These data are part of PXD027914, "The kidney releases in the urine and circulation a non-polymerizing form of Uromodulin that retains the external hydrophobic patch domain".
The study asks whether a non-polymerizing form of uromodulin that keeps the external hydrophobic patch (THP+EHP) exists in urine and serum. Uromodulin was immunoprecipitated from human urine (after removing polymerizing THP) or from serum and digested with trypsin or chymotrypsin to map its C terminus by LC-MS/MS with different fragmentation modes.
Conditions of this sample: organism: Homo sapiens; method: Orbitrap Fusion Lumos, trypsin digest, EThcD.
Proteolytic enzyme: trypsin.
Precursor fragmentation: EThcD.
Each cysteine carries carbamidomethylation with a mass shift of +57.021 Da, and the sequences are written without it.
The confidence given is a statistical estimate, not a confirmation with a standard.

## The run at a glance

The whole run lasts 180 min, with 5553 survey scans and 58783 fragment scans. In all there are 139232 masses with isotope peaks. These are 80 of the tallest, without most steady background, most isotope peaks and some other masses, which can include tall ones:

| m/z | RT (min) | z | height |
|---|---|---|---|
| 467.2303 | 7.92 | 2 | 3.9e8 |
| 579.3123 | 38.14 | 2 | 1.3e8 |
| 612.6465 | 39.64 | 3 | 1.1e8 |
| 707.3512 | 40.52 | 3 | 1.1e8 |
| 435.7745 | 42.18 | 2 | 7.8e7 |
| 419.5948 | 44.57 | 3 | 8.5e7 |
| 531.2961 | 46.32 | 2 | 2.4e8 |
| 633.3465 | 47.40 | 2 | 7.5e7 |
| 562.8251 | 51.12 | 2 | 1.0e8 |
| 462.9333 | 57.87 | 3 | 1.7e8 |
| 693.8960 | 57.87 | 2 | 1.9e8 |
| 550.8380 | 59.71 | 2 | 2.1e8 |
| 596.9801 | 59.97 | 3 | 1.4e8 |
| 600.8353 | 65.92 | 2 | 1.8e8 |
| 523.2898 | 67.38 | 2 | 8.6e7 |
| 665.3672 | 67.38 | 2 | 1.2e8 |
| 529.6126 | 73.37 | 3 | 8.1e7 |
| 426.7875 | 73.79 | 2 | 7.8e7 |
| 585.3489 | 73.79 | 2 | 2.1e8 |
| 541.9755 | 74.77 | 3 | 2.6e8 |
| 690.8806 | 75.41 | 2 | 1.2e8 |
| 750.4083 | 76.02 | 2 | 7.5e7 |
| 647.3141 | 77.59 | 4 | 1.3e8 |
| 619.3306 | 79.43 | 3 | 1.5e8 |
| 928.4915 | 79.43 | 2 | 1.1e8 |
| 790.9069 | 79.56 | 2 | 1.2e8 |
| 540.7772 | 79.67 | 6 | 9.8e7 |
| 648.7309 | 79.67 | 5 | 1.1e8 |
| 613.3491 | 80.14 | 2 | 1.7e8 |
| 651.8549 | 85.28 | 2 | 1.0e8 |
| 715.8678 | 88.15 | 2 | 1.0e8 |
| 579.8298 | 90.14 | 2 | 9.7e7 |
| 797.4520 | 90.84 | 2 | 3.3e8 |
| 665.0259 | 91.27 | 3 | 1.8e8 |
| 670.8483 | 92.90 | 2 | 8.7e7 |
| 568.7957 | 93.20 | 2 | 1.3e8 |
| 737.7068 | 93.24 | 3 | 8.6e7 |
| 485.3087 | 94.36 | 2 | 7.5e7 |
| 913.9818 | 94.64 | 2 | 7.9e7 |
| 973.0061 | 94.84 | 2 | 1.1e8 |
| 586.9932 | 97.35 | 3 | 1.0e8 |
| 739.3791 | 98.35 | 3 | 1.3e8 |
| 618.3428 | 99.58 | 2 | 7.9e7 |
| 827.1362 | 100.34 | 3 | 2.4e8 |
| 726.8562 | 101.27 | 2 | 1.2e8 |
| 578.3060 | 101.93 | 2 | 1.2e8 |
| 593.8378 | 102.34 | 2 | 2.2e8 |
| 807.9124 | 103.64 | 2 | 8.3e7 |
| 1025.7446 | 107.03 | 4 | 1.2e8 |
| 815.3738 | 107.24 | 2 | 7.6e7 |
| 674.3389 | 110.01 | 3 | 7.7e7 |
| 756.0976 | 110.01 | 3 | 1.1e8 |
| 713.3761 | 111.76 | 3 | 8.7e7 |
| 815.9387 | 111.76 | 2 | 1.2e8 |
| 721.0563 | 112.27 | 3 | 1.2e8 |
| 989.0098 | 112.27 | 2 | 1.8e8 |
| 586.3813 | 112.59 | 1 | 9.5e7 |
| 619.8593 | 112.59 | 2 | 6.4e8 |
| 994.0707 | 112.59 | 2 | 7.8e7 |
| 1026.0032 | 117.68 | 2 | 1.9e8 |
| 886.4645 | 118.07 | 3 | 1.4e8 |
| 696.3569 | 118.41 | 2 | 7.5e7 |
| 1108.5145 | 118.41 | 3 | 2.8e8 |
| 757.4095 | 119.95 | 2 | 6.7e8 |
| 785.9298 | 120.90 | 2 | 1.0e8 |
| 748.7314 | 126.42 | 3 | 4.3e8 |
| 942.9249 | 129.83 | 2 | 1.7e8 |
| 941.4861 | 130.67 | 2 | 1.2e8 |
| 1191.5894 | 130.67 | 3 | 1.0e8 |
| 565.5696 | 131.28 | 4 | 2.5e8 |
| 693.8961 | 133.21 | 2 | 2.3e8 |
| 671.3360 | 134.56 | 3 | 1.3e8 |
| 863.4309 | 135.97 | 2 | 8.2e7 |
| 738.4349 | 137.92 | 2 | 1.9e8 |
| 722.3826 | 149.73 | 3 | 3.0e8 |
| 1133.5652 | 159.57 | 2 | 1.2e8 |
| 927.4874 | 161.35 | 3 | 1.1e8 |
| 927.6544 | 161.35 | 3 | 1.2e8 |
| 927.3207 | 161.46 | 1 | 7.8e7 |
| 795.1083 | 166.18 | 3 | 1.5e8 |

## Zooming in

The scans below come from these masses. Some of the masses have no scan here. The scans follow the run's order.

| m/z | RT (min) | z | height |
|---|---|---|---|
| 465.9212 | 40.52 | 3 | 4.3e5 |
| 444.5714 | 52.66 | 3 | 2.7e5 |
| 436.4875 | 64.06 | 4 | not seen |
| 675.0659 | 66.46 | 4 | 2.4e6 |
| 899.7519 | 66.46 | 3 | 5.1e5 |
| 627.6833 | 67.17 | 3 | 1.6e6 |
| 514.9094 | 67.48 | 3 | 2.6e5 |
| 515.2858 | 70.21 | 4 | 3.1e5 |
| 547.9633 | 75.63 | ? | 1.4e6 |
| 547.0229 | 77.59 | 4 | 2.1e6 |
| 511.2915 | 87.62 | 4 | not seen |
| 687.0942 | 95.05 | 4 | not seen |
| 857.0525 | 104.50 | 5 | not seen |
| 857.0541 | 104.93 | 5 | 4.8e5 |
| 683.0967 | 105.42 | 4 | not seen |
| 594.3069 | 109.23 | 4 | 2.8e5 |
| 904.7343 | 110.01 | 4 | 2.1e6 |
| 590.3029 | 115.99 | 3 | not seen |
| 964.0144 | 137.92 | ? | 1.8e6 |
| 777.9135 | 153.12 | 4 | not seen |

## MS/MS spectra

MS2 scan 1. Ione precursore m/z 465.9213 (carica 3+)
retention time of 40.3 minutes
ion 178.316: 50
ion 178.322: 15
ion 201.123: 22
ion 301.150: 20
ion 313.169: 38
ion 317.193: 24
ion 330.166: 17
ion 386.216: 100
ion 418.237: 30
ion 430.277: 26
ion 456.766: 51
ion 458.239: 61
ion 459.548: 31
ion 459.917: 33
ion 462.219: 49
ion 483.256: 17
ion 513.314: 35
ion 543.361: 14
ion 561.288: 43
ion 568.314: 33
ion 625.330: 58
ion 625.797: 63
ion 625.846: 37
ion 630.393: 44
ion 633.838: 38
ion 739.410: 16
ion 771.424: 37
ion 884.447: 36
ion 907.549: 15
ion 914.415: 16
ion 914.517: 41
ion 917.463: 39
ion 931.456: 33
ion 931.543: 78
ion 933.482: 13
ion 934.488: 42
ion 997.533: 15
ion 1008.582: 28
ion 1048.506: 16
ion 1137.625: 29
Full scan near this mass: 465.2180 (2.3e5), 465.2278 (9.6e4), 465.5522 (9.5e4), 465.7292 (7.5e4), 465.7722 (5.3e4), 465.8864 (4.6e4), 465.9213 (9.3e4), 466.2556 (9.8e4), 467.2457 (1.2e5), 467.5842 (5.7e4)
Potential peptides:
1) ERPLEPLVGEEK 0.99
Fragment assignments:
462.219 y4
561.288 y5
771.424 y7
386.216 y7++
884.447 z8
997.533 z9
625.846 z11++
625.330 b5
313.169 b5++
418.237 b7++
513.314 c4
739.410 c6
1008.582 c9
1137.625 c10
633.838 c11++
459.917 parent-H2O+++

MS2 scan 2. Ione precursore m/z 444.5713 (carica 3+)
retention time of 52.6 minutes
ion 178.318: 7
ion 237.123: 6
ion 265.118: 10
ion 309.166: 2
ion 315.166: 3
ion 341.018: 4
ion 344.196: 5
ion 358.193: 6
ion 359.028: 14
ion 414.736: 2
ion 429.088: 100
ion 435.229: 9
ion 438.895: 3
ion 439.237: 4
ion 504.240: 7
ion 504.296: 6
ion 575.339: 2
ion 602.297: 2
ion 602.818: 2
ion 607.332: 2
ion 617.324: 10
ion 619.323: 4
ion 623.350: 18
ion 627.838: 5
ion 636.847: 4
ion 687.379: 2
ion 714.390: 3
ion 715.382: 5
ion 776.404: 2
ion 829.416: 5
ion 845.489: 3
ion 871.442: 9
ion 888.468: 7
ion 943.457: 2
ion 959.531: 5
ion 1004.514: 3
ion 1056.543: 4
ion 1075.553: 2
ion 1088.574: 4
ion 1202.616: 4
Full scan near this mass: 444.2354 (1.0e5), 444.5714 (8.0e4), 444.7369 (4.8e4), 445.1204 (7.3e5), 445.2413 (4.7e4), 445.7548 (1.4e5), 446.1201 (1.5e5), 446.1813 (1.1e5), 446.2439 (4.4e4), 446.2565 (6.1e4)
Potential peptides:
1) MKLNDIINENK 0.99
Fragment assignments:
504.240 y4
617.324 y5
309.166 y5++
714.390 z6
829.416 z7
943.457 z8
1056.543 z9
602.297 b5
715.382 b6
358.193 b6++
414.736 b7++
504.296 c4
619.323 c5
845.489 c7
959.531 c8
1088.574 c9
1202.616 c10
438.895 parent-NH3+++

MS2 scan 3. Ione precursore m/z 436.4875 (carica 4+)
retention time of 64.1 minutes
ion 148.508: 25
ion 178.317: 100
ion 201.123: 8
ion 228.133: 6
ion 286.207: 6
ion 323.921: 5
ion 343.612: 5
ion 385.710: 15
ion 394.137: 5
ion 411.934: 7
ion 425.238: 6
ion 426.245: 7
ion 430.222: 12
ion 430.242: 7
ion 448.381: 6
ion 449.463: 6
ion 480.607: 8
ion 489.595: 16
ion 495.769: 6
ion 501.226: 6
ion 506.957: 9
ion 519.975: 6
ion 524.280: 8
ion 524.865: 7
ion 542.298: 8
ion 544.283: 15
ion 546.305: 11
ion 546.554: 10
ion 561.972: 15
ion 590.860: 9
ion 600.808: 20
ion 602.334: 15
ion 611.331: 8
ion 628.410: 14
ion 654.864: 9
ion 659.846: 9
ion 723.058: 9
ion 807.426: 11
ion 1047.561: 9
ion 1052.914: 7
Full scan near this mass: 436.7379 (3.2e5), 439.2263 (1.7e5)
Potential peptides:
1) IYLHAFLDGRDTPPK 0.85
Fragment assignments:
385.710 y7++
489.595 y13+++
426.245 z4
600.808 z11++
495.769 c8++
1047.561 c9
524.280 c9++
602.334 c10++
659.846 c11++
807.426 c14++
425.238 y4-NH3

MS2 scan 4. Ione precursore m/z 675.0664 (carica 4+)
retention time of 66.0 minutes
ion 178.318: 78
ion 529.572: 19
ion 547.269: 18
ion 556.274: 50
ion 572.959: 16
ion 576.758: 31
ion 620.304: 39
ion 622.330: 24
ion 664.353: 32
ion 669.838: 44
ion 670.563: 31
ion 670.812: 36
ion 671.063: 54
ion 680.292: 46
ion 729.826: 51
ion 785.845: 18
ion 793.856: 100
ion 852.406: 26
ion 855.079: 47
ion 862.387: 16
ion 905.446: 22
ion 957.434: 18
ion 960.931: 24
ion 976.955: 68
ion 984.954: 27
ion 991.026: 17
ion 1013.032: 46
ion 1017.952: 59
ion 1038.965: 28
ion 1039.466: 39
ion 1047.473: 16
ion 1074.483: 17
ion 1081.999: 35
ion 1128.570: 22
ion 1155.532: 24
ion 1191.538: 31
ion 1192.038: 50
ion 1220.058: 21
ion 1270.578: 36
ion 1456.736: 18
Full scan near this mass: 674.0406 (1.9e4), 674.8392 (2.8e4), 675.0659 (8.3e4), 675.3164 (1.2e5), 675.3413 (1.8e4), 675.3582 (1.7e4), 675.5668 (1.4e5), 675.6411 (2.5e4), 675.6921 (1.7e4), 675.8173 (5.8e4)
Potential peptides:
1) ADIHPAYETIQVTCSCGNKFETR 0.99
Fragment assignments:
680.292 y11++
729.826 y12++
793.856 y13++
529.572 y13+++
664.353 z5
785.845 z13++
957.434 z16++
1038.965 z17++
1074.483 z18++
1191.538 z20++
556.274 b10++
620.304 b11++
669.838 b12++
622.330 c6
1128.570 c10
1456.736 c13
852.406 c15++
960.931 c17++
1017.952 c18++
1081.999 c19++
1155.532 c20++
1220.058 c21++
1270.578 c22++
547.269 b10-H2O++
670.563 parent-H2O++++
670.812 parent-NH3++++
671.063 parent-NH3++++ isotope
1039.466 z17++ isotope
1192.038 z20++ isotope

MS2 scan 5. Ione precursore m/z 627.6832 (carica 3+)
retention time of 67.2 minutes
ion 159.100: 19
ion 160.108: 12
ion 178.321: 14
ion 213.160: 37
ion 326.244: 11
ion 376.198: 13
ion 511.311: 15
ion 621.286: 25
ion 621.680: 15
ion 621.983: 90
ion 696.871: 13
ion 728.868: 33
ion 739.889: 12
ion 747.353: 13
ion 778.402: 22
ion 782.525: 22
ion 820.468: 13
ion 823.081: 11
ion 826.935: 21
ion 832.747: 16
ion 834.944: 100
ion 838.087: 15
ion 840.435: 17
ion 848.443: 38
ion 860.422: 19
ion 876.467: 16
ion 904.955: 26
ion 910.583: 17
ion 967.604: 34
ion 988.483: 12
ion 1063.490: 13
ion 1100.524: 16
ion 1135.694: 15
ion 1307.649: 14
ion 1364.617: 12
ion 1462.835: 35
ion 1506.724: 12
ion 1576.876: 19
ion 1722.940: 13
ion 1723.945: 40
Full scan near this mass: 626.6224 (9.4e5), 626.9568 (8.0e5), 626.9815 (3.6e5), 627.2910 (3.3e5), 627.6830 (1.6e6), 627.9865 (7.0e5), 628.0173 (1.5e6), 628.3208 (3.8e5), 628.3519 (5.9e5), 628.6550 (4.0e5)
Potential peptides:
1) IVLVSRPQGAPTPENFR 0.99
Fragment assignments:
860.422 y7
988.483 y9
728.868 y13++
778.402 y14++
834.944 y15++
159.100 z1
747.353 z6
1100.524 z10
826.935 z15++
876.467 z16++
213.160 b2
326.244 b3
511.311 b10++
782.525 c7
910.583 c8
967.604 c9
1135.694 c11
1462.835 c14
1576.876 c15
1723.945 c16
1722.940 c16-H
621.680 parent-H2O+++

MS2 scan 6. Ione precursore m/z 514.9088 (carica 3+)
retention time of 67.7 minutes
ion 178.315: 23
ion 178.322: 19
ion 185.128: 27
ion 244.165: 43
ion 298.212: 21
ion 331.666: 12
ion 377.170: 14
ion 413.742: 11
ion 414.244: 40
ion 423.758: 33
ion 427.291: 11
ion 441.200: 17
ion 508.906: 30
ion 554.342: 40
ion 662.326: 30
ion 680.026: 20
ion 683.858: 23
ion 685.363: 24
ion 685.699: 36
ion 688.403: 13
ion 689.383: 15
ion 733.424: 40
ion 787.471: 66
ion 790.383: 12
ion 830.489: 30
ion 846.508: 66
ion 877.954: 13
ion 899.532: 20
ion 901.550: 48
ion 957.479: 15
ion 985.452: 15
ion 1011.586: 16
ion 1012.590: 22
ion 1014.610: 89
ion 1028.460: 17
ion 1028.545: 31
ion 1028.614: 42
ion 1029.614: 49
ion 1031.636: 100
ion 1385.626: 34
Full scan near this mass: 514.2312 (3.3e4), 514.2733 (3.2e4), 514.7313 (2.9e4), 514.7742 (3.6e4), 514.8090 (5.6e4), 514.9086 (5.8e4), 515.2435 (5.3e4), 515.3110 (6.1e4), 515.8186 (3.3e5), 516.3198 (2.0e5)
Potential peptides:
1) HNIDCIQSWVDR 0.90
Fragment assignments:
662.326 y5
331.666 y5++
790.383 y6
377.170 b6++
441.200 b7++
985.452 c8
1385.626 c11
508.906 parent-H2O+++
Further peaks fit a co-eluting peptide: ALLYQVVPK/2 at m/z 515.82, with b2 185.128, y2 244.165, b3 298.212, b6 688.403, y6 733.424, b7 787.471, y7 846.508

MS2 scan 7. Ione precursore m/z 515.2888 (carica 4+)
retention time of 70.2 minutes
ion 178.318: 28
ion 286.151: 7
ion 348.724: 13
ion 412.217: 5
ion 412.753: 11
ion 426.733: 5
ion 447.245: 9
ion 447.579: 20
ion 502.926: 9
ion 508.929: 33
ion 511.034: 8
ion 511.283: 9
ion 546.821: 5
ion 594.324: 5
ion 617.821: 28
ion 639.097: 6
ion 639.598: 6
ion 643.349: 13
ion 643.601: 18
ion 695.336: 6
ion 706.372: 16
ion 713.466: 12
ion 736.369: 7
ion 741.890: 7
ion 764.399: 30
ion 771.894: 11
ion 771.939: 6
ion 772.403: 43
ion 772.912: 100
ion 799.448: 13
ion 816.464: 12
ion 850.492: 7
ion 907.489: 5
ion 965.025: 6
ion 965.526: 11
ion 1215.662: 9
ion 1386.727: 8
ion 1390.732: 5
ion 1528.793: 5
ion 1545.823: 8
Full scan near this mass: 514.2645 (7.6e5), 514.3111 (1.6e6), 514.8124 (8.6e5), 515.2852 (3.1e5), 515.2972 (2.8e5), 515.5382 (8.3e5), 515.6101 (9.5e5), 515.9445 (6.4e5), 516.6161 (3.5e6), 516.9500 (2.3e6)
Potential peptides:
1) RVLDIVQPTDKTVDALM[+15.9949]K 0.60
Fragment assignments:
617.821 y11++
412.217 y11+++
348.724 b6++
412.753 b7++
713.466 c6
799.448 c14++
965.025 c17++
511.034 parent-NH3++++
511.283 parent-NH3++++ isotope
965.526 c17++ isotope

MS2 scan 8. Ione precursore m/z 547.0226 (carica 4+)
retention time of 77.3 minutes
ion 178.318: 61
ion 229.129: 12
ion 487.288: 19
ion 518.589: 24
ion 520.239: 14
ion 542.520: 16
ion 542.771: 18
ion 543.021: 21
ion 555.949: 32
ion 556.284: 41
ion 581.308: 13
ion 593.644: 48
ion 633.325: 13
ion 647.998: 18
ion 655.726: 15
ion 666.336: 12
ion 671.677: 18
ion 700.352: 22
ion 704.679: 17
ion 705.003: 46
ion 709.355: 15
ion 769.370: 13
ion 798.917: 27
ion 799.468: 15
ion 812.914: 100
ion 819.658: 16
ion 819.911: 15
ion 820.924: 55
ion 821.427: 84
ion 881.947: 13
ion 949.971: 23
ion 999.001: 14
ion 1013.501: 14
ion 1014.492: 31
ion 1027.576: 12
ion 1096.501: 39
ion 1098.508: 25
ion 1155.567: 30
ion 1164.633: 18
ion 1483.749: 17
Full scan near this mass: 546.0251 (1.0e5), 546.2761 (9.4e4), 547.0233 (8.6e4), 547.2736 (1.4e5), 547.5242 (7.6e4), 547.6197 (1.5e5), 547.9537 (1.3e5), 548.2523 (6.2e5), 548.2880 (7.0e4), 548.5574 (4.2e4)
Potential peptides:
1) GDAYLIDFEGEPARPLHER 0.99
Fragment assignments:
581.308 y10++
555.949 y14+++
593.644 y15+++
647.998 y16+++
671.677 y17+++
881.947 z15++
999.001 z17++
666.336 z17+++
704.679 z18+++
520.239 b5
633.325 b6
1098.508 c10
949.971 c17++
1014.492 c18++
542.520 parent-H2O++++
542.771 parent-H2O++++ isotope
543.021 parent-H2O++++ 2nd isotope
556.284 y14+++ isotope

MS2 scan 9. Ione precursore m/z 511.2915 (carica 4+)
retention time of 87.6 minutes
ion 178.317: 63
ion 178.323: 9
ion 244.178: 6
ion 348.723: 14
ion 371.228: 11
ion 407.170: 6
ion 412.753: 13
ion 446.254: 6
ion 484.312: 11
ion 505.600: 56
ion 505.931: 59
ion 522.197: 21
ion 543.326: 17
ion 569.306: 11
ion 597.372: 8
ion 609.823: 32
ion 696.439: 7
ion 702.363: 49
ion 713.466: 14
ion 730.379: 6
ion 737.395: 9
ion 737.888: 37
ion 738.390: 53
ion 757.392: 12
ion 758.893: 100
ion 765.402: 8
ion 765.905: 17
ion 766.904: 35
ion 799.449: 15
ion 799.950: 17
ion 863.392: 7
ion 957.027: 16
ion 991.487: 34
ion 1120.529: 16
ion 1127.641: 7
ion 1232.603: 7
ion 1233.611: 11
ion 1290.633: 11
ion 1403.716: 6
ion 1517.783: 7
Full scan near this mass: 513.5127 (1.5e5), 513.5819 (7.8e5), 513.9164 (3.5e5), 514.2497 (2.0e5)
Potential peptides:
1) RVLDIVQPTDKTVDALMK 0.90
Fragment assignments:
609.823 y11++
446.254 z4
597.372 b5
696.439 b6
348.723 b6++
412.753 b7++
713.466 c6
799.449 c14++
957.027 c17++
799.950 c14++ isotope

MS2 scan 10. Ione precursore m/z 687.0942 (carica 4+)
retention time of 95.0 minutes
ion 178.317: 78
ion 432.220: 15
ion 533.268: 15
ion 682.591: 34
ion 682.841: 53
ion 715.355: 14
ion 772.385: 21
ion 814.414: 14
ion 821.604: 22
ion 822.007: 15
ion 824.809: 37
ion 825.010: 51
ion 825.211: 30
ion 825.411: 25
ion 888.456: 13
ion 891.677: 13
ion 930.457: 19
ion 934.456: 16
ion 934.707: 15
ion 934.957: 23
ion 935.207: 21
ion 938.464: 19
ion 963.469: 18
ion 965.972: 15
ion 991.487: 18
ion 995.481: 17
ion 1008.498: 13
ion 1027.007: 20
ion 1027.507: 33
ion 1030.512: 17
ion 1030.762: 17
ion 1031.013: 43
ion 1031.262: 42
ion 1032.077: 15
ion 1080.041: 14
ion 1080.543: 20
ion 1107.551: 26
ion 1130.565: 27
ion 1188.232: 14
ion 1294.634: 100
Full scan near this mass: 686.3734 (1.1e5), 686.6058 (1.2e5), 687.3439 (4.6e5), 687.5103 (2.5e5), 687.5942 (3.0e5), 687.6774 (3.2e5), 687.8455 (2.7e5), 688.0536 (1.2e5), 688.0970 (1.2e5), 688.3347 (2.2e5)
Potential peptides:
1) SNSQVKPETLSEYLAHLPM[+15.9949]TAEQR 0.90
Fragment assignments:
432.220 y3
938.464 y16++
715.355 z12++
930.457 z16++
1107.551 z19++
814.414 z21+++
533.268 c5
1080.041 c19++
1130.565 c20++
1294.634 c23++
682.591 parent-H2O++++
682.841 parent-NH3++++
1080.543 c19++ isotope

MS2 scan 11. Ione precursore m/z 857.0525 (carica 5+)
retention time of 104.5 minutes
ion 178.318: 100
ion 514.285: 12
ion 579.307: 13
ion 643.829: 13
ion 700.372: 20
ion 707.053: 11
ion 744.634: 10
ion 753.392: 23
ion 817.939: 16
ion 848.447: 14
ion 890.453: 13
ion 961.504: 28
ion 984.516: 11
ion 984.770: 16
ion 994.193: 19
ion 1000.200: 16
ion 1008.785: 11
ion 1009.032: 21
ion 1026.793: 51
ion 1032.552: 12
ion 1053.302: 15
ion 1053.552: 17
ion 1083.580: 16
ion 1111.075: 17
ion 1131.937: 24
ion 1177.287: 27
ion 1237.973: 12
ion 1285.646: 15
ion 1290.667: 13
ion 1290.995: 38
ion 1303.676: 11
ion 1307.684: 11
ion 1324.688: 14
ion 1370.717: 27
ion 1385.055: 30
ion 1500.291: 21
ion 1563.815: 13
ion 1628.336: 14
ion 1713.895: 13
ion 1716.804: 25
Potential peptides:
1) YALYPQHSGAVVIPAQTFSATLVESRPPQENTLQGTKPGK 0.90
Fragment assignments:
961.504 y27+++
514.285 z10++
817.939 z15++
1083.580 z31+++
1177.287 z34+++
643.829 b12++
700.372 b13++
848.447 b16++
753.392 c6
890.453 c7
1303.676 c12
1324.688 c25++
1000.200 c28+++
1563.815 c29++
1628.336 c30++
1237.973 c34+++
1290.667 c36+++
1290.995 c36+++ isotope

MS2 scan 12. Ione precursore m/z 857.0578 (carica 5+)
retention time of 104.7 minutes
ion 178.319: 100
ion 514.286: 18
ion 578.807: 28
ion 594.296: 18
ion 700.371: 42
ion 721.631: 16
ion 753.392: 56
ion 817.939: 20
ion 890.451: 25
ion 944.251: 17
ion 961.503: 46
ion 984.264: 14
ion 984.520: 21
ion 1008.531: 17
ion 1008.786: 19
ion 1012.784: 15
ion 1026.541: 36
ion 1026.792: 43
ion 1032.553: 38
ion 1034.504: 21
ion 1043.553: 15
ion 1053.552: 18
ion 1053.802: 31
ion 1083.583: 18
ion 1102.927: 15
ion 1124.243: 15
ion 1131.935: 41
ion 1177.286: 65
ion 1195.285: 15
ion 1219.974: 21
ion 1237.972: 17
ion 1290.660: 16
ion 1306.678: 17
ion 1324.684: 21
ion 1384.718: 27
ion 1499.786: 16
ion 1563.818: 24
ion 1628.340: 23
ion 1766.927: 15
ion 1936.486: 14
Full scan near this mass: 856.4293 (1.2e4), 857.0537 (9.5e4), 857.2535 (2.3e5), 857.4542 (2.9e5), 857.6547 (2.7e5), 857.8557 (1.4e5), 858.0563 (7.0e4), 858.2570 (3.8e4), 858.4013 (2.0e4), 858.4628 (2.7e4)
Same precursor as scan 11 and at about the same time. Shared peaks include that scan's c30++, c34+++, c36+++, y27+++, z10++, z15++, z31+++ and z34+++.
Potential peptides:
1) YALYPQHSGAVVIPAQTFSATLVESRPPQENTLQGTKPGK 0.90
Fragment assignments:
961.503 y27+++
514.286 z10++
578.807 z11++
817.939 z15++
1083.583 z31+++
1177.286 z34+++
1219.974 z35+++
1306.678 z37+++
594.296 b11++
700.371 b13++
753.392 c6
890.451 c7
1034.504 c9
1324.684 c25++
1499.786 c28++
1563.818 c29++
1628.340 c30++
1195.285 c33+++
1237.972 c34+++
1290.660 c36+++
1384.718 c39+++

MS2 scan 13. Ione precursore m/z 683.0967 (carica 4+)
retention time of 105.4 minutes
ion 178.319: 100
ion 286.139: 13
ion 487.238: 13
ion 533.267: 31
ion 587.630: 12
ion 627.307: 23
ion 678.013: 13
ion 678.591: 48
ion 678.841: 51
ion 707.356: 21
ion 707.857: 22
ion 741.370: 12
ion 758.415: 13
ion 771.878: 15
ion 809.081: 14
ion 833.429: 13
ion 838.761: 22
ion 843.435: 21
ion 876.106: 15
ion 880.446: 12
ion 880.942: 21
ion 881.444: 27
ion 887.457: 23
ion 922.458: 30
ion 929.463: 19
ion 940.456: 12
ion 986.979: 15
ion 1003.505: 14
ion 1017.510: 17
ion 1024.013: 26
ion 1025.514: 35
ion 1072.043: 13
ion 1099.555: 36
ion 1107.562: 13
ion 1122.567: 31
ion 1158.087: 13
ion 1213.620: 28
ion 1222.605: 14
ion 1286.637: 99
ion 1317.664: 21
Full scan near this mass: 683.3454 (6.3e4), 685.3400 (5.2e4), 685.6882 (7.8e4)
Relative to scan 10, the neutral mass is about 15.99 Da lighter. Recurring here: scan 10's c5. Moved by the same mass, divided by the ion's charge: scan 10's c19++ to 1072.043, c20++ to 1122.567, c23++ to 1286.637, z12++ to 707.356, z16++ to 922.458.
Potential peptides:
1) SNSQVKPETLSEYLAHLPMTAEQR 0.99
Fragment assignments:
1107.562 y19++
843.435 y22+++
881.444 y23+++
487.238 z4
929.463 z8
707.356 z12++
771.878 z13++
922.458 z16++
986.979 z17++
1099.555 z19++
809.081 z21+++
876.106 z23+++
533.267 c5
758.415 c7
887.457 c8
1317.664 c12
1072.043 c19++
1122.567 c20++
1158.087 c21++
1222.605 c22++
1286.637 c23++
627.307 b6-NH3
678.591 parent-H2O++++
678.841 parent-NH3++++
707.857 z12++ isotope

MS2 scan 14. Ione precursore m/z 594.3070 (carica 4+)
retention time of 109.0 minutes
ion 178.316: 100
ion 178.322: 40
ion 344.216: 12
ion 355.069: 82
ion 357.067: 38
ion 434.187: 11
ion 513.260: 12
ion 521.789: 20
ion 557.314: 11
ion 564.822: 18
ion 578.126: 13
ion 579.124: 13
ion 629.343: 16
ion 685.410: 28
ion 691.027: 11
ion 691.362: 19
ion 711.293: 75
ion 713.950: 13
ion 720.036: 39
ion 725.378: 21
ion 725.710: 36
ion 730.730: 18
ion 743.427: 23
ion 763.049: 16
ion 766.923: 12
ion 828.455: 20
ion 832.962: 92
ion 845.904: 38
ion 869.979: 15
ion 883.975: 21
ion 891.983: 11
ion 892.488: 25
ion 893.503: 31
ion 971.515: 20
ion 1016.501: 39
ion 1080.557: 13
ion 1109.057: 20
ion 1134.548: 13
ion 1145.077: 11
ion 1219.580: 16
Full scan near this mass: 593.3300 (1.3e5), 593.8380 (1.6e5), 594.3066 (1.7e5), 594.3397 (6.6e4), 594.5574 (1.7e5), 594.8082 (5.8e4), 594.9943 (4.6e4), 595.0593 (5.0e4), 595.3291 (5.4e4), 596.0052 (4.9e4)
Potential peptides:
1) AESENYRPVAEAVQELLDKGR 0.99
Fragment assignments:
564.822 y10++
629.343 y11++
725.378 y19+++
344.216 z3
685.410 z6
832.962 z15++
971.515 z17++
691.027 z18+++
720.036 z19+++
763.049 z20+++
434.187 c4
711.293 c6
1134.548 c10
845.904 c15++
1016.501 c18++
1080.557 c19++
1109.057 c20++
691.362 z18+++ isotope
725.710 y19+++ isotope

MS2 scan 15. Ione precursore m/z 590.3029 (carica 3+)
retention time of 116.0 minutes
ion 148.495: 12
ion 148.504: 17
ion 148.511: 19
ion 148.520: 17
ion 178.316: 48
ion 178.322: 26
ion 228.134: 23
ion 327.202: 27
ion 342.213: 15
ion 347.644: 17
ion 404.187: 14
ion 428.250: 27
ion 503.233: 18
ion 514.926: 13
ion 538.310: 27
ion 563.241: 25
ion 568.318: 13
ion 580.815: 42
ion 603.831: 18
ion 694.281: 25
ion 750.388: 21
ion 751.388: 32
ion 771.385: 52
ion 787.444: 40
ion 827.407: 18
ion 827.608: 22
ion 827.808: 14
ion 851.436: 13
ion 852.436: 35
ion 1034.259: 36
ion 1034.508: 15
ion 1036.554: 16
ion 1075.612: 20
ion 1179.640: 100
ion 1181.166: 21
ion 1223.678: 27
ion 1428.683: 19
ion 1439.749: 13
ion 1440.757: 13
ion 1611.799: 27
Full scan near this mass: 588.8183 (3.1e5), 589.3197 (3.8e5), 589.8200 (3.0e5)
Potential peptides:
1) AGVPGPLVEAAIMDTDGR 0.90
Fragment assignments:
563.241 y5
694.281 y6
347.644 y6++
404.187 y7++
771.385 y15++
1428.683 z14
228.134 b3
1075.612 b12
342.213 c4
1223.678 c13
1439.749 c15
1611.799 c17
1440.757 c15 isotope

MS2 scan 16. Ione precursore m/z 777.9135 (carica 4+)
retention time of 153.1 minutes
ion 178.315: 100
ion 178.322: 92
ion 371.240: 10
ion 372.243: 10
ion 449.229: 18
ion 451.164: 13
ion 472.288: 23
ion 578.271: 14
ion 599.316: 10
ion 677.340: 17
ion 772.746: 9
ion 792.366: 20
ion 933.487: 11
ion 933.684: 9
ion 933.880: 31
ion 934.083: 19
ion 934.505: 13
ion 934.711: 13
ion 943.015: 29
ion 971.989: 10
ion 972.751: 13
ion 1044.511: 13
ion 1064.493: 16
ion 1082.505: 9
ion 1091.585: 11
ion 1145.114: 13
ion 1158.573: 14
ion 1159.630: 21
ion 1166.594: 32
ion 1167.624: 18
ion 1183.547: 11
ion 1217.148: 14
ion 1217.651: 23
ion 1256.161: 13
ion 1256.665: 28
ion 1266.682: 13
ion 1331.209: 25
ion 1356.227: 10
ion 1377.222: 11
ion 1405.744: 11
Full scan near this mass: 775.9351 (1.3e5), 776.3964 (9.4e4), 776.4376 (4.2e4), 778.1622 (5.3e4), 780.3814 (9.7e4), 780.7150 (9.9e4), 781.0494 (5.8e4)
Potential peptides:
1) HFFEVDRHFVVLAALEALADRGEIEPK 0.60
Fragment assignments:
599.316 z5
1159.630 z21++
1217.148 z22++
1266.682 z23++
1331.209 z24++
449.229 c3
578.271 c4
677.340 c5
792.366 c6
1256.161 c22++
1377.222 c24++
1217.651 z22++ isotope
1256.665 c22++ isotope

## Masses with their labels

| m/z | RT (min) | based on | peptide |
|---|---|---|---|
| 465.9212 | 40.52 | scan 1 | ERPLEPLVGEEK |
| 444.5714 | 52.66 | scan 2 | MKLNDIINENK |
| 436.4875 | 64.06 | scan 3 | IYLHAFLDGRDTPPK |
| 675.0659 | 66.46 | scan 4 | ADIHPAYETIQVTCSCGNKFETR |
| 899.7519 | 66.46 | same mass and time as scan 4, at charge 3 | ADIHPAYETIQVTCSCGNKFETR |
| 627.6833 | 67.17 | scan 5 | IVLVSRPQGAPTPENFR |
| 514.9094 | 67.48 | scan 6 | HNIDCIQSWVDR |
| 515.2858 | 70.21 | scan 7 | RVLDIVQPTDKTVDALM[+15.9949]K (uncertain) |
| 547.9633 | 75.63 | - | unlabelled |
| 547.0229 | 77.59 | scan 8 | GDAYLIDFEGEPARPLHER |
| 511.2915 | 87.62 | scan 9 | RVLDIVQPTDKTVDALMK |
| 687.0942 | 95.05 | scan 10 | SNSQVKPETLSEYLAHLPM[+15.9949]TAEQR |
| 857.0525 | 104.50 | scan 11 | YALYPQHSGAVVIPAQTFSATLVESRPPQENTLQGTKPGK |
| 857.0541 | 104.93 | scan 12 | YALYPQHSGAVVIPAQTFSATLVESRPPQENTLQGTKPGK |
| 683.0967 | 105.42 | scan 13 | SNSQVKPETLSEYLAHLPMTAEQR |
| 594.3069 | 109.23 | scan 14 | AESENYRPVAEAVQELLDKGR |
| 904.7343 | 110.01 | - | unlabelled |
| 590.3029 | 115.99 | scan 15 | AGVPGPLVEAAIMDTDGR |
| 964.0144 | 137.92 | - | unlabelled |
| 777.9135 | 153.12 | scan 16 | HFFEVDRHFVVLAALEALADRGEIEPK (uncertain) |